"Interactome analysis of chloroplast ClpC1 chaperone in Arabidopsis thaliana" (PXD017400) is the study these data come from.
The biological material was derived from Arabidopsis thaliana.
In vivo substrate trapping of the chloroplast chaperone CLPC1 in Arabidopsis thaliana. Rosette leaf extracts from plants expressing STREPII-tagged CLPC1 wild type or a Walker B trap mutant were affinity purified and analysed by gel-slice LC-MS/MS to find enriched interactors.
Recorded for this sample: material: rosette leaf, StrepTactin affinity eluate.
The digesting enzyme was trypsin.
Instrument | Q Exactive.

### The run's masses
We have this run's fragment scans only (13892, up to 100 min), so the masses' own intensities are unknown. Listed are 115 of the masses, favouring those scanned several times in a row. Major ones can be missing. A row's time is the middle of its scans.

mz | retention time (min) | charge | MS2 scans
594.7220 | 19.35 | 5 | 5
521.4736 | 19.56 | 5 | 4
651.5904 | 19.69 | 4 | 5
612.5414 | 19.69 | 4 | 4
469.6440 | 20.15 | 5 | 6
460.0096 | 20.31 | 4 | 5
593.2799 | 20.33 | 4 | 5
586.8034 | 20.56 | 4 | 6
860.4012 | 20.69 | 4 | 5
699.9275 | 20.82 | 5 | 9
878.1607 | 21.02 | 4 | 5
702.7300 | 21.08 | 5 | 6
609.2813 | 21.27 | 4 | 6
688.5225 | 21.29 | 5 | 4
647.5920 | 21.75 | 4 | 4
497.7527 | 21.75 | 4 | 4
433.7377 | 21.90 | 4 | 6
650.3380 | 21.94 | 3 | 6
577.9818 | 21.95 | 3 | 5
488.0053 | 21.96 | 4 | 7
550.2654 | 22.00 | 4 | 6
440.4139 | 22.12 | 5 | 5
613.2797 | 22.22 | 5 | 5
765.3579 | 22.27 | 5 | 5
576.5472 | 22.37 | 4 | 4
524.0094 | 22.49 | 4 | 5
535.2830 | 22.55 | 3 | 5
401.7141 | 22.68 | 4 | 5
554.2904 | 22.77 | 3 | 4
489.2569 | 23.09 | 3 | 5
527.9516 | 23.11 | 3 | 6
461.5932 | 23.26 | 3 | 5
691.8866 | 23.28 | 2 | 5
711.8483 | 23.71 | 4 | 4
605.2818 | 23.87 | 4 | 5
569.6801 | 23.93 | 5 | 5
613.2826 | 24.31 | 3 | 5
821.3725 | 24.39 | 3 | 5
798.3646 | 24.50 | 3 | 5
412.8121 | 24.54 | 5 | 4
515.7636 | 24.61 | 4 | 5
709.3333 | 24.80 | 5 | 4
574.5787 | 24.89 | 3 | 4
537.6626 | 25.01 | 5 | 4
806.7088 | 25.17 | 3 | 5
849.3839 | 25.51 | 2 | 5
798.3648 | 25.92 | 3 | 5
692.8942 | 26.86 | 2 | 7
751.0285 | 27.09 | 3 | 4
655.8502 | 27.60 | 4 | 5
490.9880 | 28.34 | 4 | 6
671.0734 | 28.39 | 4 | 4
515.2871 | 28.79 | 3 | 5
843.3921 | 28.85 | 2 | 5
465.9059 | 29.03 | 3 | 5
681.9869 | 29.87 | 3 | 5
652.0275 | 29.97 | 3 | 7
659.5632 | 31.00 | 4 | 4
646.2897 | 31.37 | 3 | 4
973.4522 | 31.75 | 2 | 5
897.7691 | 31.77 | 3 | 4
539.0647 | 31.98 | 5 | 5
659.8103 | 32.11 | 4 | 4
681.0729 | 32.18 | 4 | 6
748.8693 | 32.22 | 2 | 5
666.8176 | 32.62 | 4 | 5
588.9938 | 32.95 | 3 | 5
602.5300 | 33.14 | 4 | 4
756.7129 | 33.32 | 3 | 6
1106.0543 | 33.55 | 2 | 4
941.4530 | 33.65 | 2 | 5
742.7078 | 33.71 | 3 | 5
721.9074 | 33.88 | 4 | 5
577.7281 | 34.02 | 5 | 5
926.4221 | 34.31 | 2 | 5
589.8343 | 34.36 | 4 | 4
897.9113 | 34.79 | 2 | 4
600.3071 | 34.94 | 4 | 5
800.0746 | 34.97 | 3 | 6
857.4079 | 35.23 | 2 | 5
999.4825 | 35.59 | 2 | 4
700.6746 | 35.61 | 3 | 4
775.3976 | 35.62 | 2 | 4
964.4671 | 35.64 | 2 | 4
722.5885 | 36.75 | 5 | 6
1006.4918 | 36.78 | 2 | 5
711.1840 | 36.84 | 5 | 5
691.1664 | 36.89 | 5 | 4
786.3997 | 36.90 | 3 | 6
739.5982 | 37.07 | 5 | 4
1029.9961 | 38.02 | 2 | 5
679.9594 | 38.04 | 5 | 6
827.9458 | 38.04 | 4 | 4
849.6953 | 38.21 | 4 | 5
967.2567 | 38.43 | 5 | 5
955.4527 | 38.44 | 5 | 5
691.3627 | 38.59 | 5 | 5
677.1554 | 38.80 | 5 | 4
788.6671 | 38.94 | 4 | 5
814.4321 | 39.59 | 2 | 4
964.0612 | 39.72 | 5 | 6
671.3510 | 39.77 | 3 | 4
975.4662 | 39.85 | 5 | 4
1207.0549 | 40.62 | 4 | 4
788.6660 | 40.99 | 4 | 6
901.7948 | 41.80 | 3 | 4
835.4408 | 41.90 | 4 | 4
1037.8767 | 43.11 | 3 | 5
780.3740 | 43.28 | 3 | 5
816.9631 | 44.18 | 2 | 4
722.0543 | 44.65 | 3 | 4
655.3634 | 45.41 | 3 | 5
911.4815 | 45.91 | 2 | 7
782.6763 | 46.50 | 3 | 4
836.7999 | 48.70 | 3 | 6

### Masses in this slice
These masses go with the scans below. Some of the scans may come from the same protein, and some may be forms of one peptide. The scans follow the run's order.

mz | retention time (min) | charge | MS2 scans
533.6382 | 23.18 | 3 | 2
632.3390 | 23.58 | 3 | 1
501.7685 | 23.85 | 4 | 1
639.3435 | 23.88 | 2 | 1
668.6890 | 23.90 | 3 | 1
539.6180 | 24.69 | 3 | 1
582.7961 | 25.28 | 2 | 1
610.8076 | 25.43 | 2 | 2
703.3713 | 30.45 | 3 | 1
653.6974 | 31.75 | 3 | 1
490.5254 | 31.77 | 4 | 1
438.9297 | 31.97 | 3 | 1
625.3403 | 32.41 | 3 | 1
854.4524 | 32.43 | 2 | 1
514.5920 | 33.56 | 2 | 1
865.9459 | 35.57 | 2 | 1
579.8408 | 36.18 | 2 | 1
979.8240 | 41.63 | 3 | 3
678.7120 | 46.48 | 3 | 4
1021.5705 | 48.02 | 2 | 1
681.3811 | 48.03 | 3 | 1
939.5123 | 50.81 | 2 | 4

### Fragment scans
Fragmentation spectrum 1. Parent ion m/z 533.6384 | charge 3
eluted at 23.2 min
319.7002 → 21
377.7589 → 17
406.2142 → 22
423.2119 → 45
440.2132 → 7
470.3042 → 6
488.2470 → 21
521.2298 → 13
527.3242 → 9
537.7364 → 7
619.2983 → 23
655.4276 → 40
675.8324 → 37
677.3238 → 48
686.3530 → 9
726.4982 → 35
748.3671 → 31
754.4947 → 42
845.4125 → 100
Best candidate: RISLK[Carbamidomethyl]VPAGVDSGSR - very low; [Carbamidomethyl]-RISLKVPAGVDSGSR - very low
Localization is not certain.
From: Chaperone protein dnaJ A6, chloroplastic (DJA6, Q9SJZ7), if the peptide is right
Annotation for the first candidate: b5-17(2+) (319.7002); y9(2+) (423.2119); internal PAGVD (440.2132); b4 (470.3042); y5 (521.2298); b5 (655.4276); y7 (677.3238); a6 (726.4982); y8 (748.3671); b6 (754.4947); y9 (845.4125)

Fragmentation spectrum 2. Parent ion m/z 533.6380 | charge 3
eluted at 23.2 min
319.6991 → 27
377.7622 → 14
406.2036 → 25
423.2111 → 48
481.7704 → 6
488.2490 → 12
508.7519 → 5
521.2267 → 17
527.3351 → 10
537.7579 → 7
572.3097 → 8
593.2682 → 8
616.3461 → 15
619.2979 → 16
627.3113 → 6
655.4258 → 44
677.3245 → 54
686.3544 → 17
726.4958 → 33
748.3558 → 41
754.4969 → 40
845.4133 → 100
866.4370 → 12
Best candidate: [Carbamidomethyl]-RISLKVPAGVDSGSR - low; RISLK[Carbamidomethyl]VPAGVDSGSR - very low
Localization is not certain.
From: Chaperone protein dnaJ A6, chloroplastic (DJA6, Q9SJZ7), if the peptide is right
Annotation for the first candidate: b5-17(2+) (319.6991); y4 (406.2036); y9(2+) (423.2111); y5 (521.2267); b4 (527.3351); b5 (655.4258); y7 (677.3245); a6 (726.4958); y8 (748.3558); b6 (754.4969); y9 (845.4133)

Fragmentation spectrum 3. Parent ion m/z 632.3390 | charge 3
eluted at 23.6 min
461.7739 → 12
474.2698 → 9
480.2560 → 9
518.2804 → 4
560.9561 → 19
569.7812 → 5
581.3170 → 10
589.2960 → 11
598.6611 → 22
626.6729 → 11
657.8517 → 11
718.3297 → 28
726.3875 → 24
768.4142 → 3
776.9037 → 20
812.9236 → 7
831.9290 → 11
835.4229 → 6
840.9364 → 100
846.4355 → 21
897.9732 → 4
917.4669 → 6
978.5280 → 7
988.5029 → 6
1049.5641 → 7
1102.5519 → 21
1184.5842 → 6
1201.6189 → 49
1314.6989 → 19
Best candidate: TLGATHIVNAAKEDAVER - high
From: GroES-like zinc-binding alcohol dehydrogenase family protein (HER2, F4KAS6)
Annotation: y4 (474.2698); y16(3+) (560.9561); y5 (589.2960); p-17(3+) (626.6729); y12(2+) (657.8517); y6 (718.3297); y13(2+) (726.3875); y14(2+) (776.9037); y16-18(2+) (831.9290); y16(2+) (840.9364); y7 (846.4355); y8 (917.4669); b10 (978.5280); y9 (988.5029); b11 (1049.5641); y10 (1102.5519); y11-17 (1184.5842); y11 (1201.6189); y12 (1314.6989)

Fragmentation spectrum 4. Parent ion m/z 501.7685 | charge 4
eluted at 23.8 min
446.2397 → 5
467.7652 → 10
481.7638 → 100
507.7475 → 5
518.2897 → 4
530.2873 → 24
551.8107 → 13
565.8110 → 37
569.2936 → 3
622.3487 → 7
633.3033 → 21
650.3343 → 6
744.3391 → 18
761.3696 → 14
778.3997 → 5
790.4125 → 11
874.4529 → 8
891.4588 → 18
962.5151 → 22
Best candidate: ALQHLRENPALQDEIEK - fairly high
From: DNA repair protein recA homolog 1, chloroplastic (RECA, Q39199)
Annotation: b8(2+) (481.7638); y4 (518.2897); b9(2+) (530.2873); b10(2+) (565.8110); b11(2+) (622.3487); y5 (633.3033); y6-17 (744.3391); y6 (761.3696); y7 (874.4529); b8 (962.5151)

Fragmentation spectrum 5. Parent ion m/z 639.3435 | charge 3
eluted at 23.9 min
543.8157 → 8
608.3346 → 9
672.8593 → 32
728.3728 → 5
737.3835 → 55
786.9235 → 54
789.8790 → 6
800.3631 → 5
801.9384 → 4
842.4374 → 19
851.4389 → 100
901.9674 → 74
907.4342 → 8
Best candidate: LTEVEEESIRLQEGKR - fairly high
From: Clp protease adapter protein ClpF, chloroplastic (CLPF, Q67Y99)
Annotation: y9(2+) (543.8157); y10(2+) (608.3346); y11(2+) (672.8593); y12-18(2+) (728.3728); y12(2+) (737.3835); y13(2+) (786.9235); y14-18(2+) (842.4374); y14(2+) (851.4389); y15(2+) (901.9674)

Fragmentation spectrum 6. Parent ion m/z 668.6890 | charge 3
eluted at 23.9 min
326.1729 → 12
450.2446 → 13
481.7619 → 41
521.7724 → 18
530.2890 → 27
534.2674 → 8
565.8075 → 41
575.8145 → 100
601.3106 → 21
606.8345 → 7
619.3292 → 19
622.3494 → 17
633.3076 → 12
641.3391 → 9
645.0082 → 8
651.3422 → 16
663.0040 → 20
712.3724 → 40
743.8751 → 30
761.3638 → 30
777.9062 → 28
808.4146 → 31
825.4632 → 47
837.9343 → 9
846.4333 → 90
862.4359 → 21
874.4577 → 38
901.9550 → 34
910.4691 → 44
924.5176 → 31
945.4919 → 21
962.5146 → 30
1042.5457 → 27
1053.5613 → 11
The same neutral mass as scan 4, in a different charge state and at about the same time. Recurring here: scan 4's b8, b8(2+), b9(2+), b10(2+), b11(2+), y5, y6 and y7.
Best candidate: ALQHLRENPALQDEIEK - high
From: DNA repair protein recA homolog 1, chloroplastic (RECA, Q39199)
Annotation: b4 (450.2446); b8(2+) (481.7619); y9(2+) (521.7724); b9(2+) (530.2890); b10(2+) (565.8075); b11(2+) (622.3494); y5 (633.3076); y16(3+) (645.0082); p-17(3+) (663.0040); y12-18(2+) (712.3724); y6 (761.3638); y13(2+) (777.9062); b14(2+) (808.4146); y14-17(2+) (837.9343); y14(2+) (846.4333); y7 (874.4577); y15-17(2+) (901.9550); y15(2+) (910.4691); y8 (945.4919); b8 (962.5146); y9 (1042.5457)

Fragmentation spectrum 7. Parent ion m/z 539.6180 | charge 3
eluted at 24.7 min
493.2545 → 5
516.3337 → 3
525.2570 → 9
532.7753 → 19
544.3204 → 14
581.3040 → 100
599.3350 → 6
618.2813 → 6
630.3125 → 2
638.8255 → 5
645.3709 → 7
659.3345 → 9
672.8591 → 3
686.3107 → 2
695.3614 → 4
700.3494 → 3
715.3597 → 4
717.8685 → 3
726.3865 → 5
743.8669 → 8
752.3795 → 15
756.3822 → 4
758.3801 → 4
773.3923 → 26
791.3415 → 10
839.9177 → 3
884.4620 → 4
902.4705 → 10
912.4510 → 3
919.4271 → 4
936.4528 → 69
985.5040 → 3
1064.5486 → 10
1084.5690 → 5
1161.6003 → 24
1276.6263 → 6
Best candidate: LNIDPKYNDQQLR - high
From: Large ribosomal subunit protein uL1c (RPL1, Q9LY66)
Annotation: y8(2+) (532.7753); y4 (544.3204); y9(2+) (581.3040); y11(2+) (695.3614); y12-17(2+) (743.8669); y12(2+) (752.3795); y6 (773.3923); y7-17 (919.4271); y7 (936.4528); y8 (1064.5486); y9 (1161.6003); y10 (1276.6263)

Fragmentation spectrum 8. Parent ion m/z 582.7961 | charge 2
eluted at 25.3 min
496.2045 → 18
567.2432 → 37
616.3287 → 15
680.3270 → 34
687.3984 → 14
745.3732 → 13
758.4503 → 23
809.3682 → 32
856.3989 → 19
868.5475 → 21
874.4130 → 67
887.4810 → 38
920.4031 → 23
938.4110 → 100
Best candidate: LIEELADM[Oxidation]SK - high
From: Chaperone protein dnaJ A6, chloroplastic (DJA6, Q9SJZ7)
Annotation: y4 (496.2045); y5 (567.2432); y6-64 (616.3287); y6 (680.3270); y7-64 (745.3732); y7 (809.3682); y8-64 (874.4130); y8-18 (920.4031); y8 (938.4110)

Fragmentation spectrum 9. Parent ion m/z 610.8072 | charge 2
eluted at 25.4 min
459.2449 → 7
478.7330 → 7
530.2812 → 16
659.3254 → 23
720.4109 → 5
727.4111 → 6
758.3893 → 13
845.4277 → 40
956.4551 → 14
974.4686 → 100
Best candidate: FVESVEAHFR - high
From: Large ribosomal subunit protein uL1c (RPL1, Q9LY66)
Annotation: y3 (459.2449); y8-18(2+) (478.7330); y4 (530.2812); y5 (659.3254); y6 (758.3893); y7 (845.4277); y8-18 (956.4551); y8 (974.4686)

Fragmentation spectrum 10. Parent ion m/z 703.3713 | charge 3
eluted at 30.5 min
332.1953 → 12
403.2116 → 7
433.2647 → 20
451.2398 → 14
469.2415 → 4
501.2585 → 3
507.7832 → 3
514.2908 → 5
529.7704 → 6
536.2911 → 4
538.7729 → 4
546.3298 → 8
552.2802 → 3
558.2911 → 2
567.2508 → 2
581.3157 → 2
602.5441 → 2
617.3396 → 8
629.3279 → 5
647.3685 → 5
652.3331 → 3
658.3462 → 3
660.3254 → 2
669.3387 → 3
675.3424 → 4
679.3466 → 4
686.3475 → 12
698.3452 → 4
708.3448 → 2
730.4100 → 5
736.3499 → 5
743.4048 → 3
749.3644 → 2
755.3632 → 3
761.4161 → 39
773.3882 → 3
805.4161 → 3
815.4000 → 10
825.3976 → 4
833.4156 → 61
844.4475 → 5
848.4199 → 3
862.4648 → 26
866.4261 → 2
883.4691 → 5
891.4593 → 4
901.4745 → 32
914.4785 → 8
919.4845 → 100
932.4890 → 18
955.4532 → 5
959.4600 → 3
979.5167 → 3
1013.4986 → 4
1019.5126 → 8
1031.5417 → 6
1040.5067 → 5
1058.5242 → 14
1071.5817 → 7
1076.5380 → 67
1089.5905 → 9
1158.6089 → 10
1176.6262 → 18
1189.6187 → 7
Best candidate: GTGGKIDGFVSGIGTGGTITGAGK - high
From: Cysteine synthase 1 (OASA1, P47998)
Annotation: y4 (332.1953); y11-18(2+) (451.2398); b11-18(2+) (501.2585); y12-18(2+) (507.7832); b6 (514.2908); b12-18(2+) (529.7704); y13-18(2+) (536.2911); b12(2+) (538.7729); y6 (546.3298); b7 (629.3279); y7 (647.3685); b8 (686.3475); y9-18 (743.4048); y9 (761.4161); b18-17(2+) (773.3882); a9 (805.4161); b9-18 (815.4000); b9 (833.4156); y10-18 (844.4475); y10 (862.4648); y11-18 (901.4745); b10-18 (914.4785); y11 (919.4845); b10 (932.4890); b11 (1019.5126); b12-18 (1058.5242); y13-18 (1071.5817); b12 (1076.5380); y13 (1089.5905); y14-18 (1158.6089); y14 (1176.6262); b13 (1189.6187)

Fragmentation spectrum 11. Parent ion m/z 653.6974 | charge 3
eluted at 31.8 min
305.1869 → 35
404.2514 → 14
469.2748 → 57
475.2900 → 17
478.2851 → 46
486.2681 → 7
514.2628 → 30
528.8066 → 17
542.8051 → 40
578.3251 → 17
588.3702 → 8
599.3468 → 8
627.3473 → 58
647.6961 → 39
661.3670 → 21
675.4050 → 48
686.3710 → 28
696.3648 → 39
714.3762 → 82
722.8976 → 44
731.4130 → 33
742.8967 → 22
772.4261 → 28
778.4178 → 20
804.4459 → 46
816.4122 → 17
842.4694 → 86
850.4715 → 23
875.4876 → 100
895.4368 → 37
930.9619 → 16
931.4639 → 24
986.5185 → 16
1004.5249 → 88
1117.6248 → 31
Best candidate: LRDEISKLEAESLAVSAK - high
From: Clp protease adapter protein ClpF, chloroplastic (CLPF, Q67Y99)
Annotation: y3 (305.1869); y4 (404.2514); b8-18(2+) (469.2748); y5 (475.2900); b8(2+) (478.2851); a4 (486.2681); b4 (514.2628); b9(2+) (542.8051); b10(2+) (578.3251); y6 (588.3702); b5 (627.3473); p-18(3+) (647.6961); y7 (675.4050); b12(2+) (686.3710); b6-18 (696.3648); b6 (714.3762); b13(2+) (742.8967); b14(2+) (778.4178); y8 (804.4459); b7 (842.4694); y9 (875.4876); y10-18 (986.5185); y10 (1004.5249); y11 (1117.6248)

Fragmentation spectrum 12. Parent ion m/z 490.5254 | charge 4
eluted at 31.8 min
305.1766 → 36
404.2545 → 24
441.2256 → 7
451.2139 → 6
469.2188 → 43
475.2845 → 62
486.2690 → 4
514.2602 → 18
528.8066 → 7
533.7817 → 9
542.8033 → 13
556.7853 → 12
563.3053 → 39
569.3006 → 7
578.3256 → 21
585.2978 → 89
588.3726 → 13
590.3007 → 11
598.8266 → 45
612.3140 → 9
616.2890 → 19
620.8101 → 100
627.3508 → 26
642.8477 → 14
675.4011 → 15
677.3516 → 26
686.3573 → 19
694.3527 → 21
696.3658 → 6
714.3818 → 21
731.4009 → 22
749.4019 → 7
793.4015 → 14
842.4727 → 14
The same neutral mass as scan 11, in a different charge state and at about the same time. The peaks in common include scan 11's b7, b9(2+), b10(2+), b12(2+), y4, y5, y6 and y7.
Best candidate: LRDEISKLEAESLAVSAK - high
From: Clp protease adapter protein ClpF, chloroplastic (CLPF, Q67Y99)
Annotation: y3 (305.1766); y4 (404.2545); y5 (475.2845); p-17(4+) (486.2690); b4 (514.2602); b9(2+) (542.8033); b10(2+) (578.3256); y6 (588.3726); b5 (627.3508); b11(2+) (642.8477); y7 (675.4011); b12-18(2+) (677.3516); b12(2+) (686.3573); b6-18 (696.3658); b6 (714.3818); b7 (842.4727)

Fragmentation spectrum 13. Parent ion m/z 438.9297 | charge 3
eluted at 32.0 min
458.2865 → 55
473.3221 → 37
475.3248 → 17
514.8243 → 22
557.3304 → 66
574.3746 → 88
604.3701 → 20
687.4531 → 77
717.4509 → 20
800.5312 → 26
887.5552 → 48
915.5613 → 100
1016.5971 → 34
Best candidate: NATIDILTGLKR - high
From: Phosphoglucan phosphatase DSP4, chloroplastic (DSP4, Q9FEB5)
Annotation: y8(2+) (458.2865); y4 (473.3221); y9(2+) (514.8243); y5-17 (557.3304); y5 (574.3746); y6 (687.4531); y7 (800.5312); y8 (915.5613)

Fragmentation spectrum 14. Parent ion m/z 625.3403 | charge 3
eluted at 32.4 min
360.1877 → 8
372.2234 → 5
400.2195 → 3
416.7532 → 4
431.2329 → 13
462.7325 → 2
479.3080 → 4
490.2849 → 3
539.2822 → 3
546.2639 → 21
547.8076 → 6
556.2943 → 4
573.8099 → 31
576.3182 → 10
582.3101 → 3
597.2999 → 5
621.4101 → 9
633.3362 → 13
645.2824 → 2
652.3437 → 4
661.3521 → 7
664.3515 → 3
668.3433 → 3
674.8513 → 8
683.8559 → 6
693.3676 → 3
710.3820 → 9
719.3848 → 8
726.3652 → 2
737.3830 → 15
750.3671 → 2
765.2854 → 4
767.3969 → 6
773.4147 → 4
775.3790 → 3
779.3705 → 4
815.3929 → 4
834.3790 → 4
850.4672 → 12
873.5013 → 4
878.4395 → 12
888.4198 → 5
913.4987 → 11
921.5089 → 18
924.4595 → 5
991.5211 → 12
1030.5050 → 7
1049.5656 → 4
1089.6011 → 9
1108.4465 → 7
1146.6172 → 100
Best candidate: AGTVTANIPQAIEEFK[Carbamidomethyl]K - very low; AGTVTANIPQAIE[Carbamidomethyl]EFKK - very low; AGTVTANIPQAIEE[Carbamidomethyl]FKK - very low
Localization is not certain.
From: Large ribosomal subunit protein uL1c (RPL1, Q9LY66), if the peptide is right
Annotation for the first candidate: y5-18(2+) (360.1877); internal TANI (400.2195); internal PQAIE (539.2822); y9(2+) (573.8099); b7-18 (597.2999); b8-18 (710.3820); y5 (737.3830); y13(2+) (773.4147); y6 (850.4672); y7 (921.5089); y8 (1049.5656); y9 (1146.6172)

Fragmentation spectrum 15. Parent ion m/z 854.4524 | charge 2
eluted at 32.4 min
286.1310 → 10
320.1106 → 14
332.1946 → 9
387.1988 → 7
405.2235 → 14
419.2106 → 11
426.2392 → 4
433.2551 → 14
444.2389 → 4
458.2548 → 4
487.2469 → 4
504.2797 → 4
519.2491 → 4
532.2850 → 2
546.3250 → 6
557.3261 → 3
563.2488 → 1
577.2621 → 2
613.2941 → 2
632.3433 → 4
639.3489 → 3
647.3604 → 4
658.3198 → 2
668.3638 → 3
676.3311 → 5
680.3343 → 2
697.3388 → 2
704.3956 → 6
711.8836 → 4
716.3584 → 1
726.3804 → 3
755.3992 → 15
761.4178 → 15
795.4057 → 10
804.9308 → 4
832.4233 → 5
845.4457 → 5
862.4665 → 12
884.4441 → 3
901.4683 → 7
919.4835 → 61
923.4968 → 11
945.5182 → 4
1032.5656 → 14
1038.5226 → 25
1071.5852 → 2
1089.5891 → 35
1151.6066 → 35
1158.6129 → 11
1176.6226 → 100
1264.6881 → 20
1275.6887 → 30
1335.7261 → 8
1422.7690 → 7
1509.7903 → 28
Relative to scan 10, the neutral mass is about 400.20 Da lighter. The peaks in common include scan 10's y4, y6, y9, y10, y11, y13 and y14. Moved by the same mass: scan 10's b10 to 532.2850 (b5 here), b12 to 676.3311 (b7 here).
Best candidate: IDGFVSGIGTGGTITGAGK - high
From: Cysteine synthase 1 (OASA1, P47998)
Annotation: y4 (332.1946); a5 (504.2797); b5 (532.2850); y6 (546.3250); b7-18 (658.3198); b7 (676.3311); y8 (704.3956); y16(2+) (711.8836); y9 (761.4178); p-18(2+) (845.4457); y10 (862.4665); y11-18 (901.4683); y11 (919.4835); y12 (1032.5656); y13-18 (1071.5852); y13 (1089.5891); y14-18 (1158.6129); y14 (1176.6226); y15 (1275.6887); y16 (1422.7690)
Probably co-isolated: VVSSAIIDKYIGESAR, charge 2, m/z 854.47; its peaks: y5 (519.2491); b6 (557.3261); y7 (795.4057); y8 (923.4968); y9 (1038.5226); y10 (1151.6066); y11 (1264.6881); y12 (1335.7261); y14 (1509.7903)

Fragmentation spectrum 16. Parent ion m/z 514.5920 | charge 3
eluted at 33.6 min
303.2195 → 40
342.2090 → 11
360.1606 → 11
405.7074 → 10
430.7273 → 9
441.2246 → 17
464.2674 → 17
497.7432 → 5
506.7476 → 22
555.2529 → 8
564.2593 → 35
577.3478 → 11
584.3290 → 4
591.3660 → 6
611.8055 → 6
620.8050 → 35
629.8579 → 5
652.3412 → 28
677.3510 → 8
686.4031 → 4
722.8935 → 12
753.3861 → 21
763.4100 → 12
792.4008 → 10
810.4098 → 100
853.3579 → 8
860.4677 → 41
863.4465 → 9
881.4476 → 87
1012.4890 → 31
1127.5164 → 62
Best candidate: STILDMAGTFSDKR - high
From: hypothetical protein (At3g29240, A0A384KBC8)
Annotation: y2 (303.2195); internal LDM (360.1606); y7(2+) (405.7074); y8(2+) (441.2246); y9-18(2+) (497.7432); y9(2+) (506.7476); y10-18(2+) (555.2529); y10(2+) (564.2593); y11-18(2+) (611.8055); y11(2+) (620.8050); y5 (652.3412); y12(2+) (677.3510); y6 (753.3861); y7-18 (792.4008); y7 (810.4098); y8-18 (863.4465); y8 (881.4476); y9 (1012.4890); y10 (1127.5164)

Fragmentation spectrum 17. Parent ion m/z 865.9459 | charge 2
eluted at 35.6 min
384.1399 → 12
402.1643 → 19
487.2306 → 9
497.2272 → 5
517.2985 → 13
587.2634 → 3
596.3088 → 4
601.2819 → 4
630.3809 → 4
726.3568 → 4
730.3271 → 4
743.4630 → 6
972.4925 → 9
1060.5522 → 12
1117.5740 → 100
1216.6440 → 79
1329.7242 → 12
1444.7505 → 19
Best candidate: SAGADIVGSDDLIEQIK - high
From: Large ribosomal subunit protein uL1c (RPL1, Q9LY66)
Annotation: b5 (402.1643); y4 (517.2985); b7-18 (596.3088); y5 (630.3809); y6 (743.4630); y9 (1060.5522); y10 (1117.5740); y11 (1216.6440); y12 (1329.7242); y13 (1444.7505)

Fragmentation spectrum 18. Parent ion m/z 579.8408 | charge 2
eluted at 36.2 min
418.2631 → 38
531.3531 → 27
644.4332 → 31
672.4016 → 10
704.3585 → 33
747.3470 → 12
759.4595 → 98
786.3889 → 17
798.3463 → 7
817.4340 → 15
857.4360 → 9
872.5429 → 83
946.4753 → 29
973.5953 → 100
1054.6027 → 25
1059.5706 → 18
Against scan 13, this peptide measures about 156.10 Da lighter. Moved by the same mass: scan 13's y5 to 418.2631 (y4 here), y6 to 531.3531 (y5 here), y7 to 644.4332 (y6 here), y8 to 759.4595 (y7 here).
Best candidate: NATIDILTGLK - high
From: Phosphoglucan phosphatase DSP4, chloroplastic (DSP4, Q9FEB5)
Annotation: y4 (418.2631); y5 (531.3531); y6 (644.4332); y7 (759.4595); y8 (872.5429); y9 (973.5953)

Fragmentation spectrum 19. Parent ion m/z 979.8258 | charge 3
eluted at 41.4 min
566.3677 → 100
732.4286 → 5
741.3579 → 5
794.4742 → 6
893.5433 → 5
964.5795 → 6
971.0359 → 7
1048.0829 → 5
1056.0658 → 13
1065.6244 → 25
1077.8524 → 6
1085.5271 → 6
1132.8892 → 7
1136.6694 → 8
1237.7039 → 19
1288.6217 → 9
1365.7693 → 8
Best candidate: AVAAEADLDTEEDLEQTATAVLDPPKPK - fairly high
From: Large ribosomal subunit protein uL1c (RPL1, Q9LY66)
Annotation: y5 (566.3677); y7 (794.4742); y8 (893.5433); y9 (964.5795); y10 (1065.6244); y11 (1136.6694); y12 (1237.7039); y13 (1365.7693)

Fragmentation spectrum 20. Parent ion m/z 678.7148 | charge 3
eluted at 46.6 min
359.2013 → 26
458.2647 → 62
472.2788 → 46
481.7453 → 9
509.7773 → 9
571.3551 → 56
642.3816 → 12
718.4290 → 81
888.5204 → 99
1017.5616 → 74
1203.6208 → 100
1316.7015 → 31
Best candidate: RLFFGGPLEEGLFLVSPR - fairly high
From: hypothetical protein (At3g29240, A0A384KBC8)
Annotation: y3 (359.2013); y4 (458.2647); y5 (571.3551); y6 (718.4290); b8 (888.5204); b9 (1017.5616); b11 (1203.6208); b12 (1316.7015)

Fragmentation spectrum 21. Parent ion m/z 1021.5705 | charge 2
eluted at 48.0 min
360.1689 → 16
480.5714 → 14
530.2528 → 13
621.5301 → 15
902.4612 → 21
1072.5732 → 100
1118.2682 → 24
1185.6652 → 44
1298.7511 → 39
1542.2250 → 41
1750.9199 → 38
Best candidate: ITPDFAVLLGLQQSLSPSR - low
From: SufE-like protein 1, chloroplastic/mitochondrial (SUFE1, Q84W65), if the peptide is right
Annotation: y8 (902.4612); y10 (1072.5732); y11 (1185.6652); y12 (1298.7511)

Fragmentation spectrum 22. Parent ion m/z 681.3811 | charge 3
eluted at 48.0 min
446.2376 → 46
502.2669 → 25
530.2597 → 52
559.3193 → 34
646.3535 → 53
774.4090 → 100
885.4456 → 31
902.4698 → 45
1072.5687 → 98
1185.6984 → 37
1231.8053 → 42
Best candidate: ITPDFAVLLGLQQSLSPSR - fairly high
From: SufE-like protein 1, chloroplastic/mitochondrial (SUFE1, Q84W65)
Annotation: y4 (446.2376); internal PDFAV (530.2597); y5 (559.3193); y6 (646.3535); y7 (774.4090); y8-17 (885.4456); y8 (902.4698); y10 (1072.5687)

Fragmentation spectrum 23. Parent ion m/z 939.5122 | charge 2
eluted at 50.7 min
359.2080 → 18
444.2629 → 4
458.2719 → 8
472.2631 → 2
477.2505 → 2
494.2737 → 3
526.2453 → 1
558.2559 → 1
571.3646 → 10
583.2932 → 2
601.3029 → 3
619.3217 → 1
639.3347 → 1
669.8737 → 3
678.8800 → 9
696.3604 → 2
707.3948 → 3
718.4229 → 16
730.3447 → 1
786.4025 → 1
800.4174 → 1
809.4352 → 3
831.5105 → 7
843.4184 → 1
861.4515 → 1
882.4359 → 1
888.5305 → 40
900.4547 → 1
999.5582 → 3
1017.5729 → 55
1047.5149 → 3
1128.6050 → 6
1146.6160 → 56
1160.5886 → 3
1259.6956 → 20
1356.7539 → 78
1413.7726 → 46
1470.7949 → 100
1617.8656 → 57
Compared with scan 20, this peptide measures about 156.11 Da lighter. The peaks in common include that scan's y3, y4 and y6. Shifted by that mass: scan 20's b9 to 861.4515 (b8 here), b11 to 1047.5149 (b10 here), b12 to 1160.5886 (b11 here).
Best candidate: LFFGGPLEEGLFLVSPR - high
From: hypothetical protein (At3g29240, A0A384KBC8)
Annotation: y3 (359.2080); y4 (458.2719); b6 (619.3217); internal PLEEGL (639.3347); y12-18(2+) (669.8737); y12(2+) (678.8800); y13(2+) (707.3948); y6 (718.4229); y15(2+) (809.4352); y7 (831.5105); b8 (861.4515); y8 (888.5305); y9-18 (999.5582); y9 (1017.5729); b10 (1047.5149); y10-18 (1128.6050); y10 (1146.6160); b11 (1160.5886); y11 (1259.6956); y12 (1356.7539); y13 (1413.7726); y14 (1470.7949); y15 (1617.8656)

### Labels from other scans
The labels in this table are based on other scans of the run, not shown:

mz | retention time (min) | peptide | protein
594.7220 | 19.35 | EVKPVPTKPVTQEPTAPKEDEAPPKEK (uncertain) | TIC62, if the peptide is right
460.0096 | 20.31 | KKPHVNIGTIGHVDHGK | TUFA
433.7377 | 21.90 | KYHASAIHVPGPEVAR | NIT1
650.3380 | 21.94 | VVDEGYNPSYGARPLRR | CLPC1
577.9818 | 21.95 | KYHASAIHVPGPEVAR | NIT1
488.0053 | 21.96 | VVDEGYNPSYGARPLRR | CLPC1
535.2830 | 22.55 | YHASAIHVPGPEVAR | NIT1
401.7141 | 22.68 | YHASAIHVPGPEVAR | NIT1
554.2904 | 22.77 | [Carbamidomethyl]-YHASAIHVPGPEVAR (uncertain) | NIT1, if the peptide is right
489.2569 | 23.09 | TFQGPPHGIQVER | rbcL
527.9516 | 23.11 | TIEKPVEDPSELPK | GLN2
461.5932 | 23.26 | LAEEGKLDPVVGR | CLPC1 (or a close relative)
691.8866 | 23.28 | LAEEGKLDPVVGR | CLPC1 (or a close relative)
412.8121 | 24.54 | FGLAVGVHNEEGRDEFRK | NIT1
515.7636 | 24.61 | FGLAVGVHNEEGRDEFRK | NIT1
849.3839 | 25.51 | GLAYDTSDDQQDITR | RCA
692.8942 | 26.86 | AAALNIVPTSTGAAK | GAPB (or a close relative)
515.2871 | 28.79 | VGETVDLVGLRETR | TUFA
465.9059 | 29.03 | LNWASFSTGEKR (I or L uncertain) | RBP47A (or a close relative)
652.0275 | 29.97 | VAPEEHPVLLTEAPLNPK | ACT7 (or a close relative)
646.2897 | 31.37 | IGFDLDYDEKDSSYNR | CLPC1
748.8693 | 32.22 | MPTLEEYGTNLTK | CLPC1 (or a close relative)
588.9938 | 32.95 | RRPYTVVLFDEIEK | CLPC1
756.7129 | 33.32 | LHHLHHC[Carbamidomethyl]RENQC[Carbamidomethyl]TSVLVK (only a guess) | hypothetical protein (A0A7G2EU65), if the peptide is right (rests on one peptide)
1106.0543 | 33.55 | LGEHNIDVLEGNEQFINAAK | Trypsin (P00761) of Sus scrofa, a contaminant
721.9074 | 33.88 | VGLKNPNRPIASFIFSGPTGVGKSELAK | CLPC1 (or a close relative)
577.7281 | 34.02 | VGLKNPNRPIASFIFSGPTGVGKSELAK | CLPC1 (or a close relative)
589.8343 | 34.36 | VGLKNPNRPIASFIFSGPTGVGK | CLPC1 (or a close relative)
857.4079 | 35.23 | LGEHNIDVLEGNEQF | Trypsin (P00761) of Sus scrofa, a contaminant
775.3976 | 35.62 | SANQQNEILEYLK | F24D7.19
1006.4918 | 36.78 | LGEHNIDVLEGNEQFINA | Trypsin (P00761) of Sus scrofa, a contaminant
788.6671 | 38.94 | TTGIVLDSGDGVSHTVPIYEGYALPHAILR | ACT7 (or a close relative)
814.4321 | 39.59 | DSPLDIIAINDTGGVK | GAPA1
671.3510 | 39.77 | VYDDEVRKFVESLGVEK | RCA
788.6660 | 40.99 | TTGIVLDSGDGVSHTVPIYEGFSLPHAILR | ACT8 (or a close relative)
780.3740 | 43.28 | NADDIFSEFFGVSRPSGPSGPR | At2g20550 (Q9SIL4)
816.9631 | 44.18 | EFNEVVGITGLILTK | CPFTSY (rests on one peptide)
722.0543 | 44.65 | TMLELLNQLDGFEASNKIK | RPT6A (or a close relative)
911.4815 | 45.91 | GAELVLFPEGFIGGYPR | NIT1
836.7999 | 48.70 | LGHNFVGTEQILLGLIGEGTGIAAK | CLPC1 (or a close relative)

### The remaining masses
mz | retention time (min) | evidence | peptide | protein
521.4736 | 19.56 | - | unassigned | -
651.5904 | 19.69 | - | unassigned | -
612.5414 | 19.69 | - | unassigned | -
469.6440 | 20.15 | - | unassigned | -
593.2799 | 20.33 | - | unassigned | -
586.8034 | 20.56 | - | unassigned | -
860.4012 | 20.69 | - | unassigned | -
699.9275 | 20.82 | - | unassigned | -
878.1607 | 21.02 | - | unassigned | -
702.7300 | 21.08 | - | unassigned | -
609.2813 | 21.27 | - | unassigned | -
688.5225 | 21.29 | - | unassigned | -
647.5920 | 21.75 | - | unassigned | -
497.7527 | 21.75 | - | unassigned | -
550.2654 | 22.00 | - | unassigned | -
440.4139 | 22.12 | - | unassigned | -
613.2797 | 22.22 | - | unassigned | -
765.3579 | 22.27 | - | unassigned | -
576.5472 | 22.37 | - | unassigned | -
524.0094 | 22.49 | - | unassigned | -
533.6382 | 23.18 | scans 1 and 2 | [Carbamidomethyl]-RISLKVPAGVDSGSR (uncertain) | DJA6, if the peptide is right
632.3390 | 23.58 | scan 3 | TLGATHIVNAAKEDAVER | HER2
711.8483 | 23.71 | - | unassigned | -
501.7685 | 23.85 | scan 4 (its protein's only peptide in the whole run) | ALQHLRENPALQDEIEK | RECA (rests on one peptide)
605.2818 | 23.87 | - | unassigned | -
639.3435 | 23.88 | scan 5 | LTEVEEESIRLQEGKR | CLPF
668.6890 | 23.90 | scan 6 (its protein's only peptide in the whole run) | ALQHLRENPALQDEIEK | RECA (rests on one peptide)
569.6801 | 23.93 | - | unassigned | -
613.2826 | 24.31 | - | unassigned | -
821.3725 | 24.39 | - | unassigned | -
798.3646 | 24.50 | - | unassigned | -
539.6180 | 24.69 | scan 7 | LNIDPKYNDQQLR | RPL1
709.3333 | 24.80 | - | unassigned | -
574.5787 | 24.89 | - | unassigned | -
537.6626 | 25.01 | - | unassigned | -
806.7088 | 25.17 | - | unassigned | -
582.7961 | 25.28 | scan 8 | LIEELADM[Oxidation]SK | DJA6
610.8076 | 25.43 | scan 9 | FVESVEAHFR | RPL1
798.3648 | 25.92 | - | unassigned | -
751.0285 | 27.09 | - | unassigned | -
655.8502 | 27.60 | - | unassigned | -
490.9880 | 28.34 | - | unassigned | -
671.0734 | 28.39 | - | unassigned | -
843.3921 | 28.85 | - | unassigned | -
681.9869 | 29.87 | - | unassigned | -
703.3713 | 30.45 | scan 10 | GTGGKIDGFVSGIGTGGTITGAGK | OASA1
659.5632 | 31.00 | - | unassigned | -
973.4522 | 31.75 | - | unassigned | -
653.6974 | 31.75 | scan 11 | LRDEISKLEAESLAVSAK | CLPF
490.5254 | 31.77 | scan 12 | LRDEISKLEAESLAVSAK | CLPF
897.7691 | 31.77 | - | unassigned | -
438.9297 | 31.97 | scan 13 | NATIDILTGLKR | DSP4
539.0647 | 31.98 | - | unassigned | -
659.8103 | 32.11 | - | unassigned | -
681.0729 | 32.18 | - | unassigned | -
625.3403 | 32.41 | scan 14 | AGTVTANIPQAIEEFK[Carbamidomethyl]K (only a guess) | RPL1, if the peptide is right
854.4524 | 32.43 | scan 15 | IDGFVSGIGTGGTITGAGK | OASA1
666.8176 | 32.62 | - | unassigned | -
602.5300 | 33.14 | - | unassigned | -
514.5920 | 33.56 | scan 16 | STILDMAGTFSDKR | hypothetical protein (A0A384KBC8)
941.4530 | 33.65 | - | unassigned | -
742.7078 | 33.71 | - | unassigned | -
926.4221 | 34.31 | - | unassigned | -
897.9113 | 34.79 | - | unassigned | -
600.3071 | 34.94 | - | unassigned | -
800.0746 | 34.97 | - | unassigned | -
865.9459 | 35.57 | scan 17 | SAGADIVGSDDLIEQIK | RPL1
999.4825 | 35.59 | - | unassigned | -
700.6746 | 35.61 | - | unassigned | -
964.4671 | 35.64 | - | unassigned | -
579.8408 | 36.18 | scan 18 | NATIDILTGLK | DSP4
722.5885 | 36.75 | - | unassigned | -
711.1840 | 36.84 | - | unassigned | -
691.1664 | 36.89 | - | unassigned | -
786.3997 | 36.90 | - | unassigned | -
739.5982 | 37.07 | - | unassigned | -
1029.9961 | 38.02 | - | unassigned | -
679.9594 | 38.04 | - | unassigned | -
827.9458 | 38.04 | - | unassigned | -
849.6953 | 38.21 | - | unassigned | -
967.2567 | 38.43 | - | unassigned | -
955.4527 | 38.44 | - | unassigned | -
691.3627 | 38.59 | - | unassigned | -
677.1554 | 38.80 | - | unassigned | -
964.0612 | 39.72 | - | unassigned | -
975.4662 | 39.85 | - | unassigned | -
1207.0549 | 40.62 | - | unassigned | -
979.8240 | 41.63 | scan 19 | AVAAEADLDTEEDLEQTATAVLDPPKPK | RPL1
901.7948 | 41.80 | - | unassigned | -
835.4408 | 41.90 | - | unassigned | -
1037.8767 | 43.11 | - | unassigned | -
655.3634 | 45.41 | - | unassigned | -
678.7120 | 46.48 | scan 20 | RLFFGGPLEEGLFLVSPR | hypothetical protein (A0A384KBC8)
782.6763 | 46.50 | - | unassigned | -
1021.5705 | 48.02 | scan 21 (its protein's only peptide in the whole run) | ITPDFAVLLGLQQSLSPSR (uncertain) | SUFE1, if the peptide is right (rests on one peptide)
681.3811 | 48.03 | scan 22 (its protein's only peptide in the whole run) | ITPDFAVLLGLQQSLSPSR | SUFE1 (rests on one peptide)
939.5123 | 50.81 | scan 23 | LFFGGPLEEGLFLVSPR | hypothetical protein (A0A384KBC8)

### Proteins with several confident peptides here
- Scans 5, 11 and 12: 2 peptides of Clp protease adapter protein ClpF, chloroplastic (CLPF, Q67Y99). These scans cover residues 126-141 and 178-195 of its 330 residues.
- Scans 7, 9, 17 and 19: 4 peptides of Large ribosomal subunit protein uL1c (RPL1, Q9LY66). These scans cover residues 71-98, 146-168 and 197-213 of its 346 residues. Scan 14 may belong here too.
- Scans 10 and 15: 2 peptides of Cysteine synthase 1 (OASA1, P47998). These scans cover residues 168-191 of its 322 residues.
- Scans 13 and 18: 2 peptides of Phosphoglucan phosphatase DSP4, chloroplastic (DSP4, Q9FEB5). These scans cover residues 243-254 of its 379 residues.
- Scans 16, 20 and 23: 3 peptides of hypothetical protein (At3g29240, A0A384KBC8). These scans cover residues 182-212 of its 317 residues.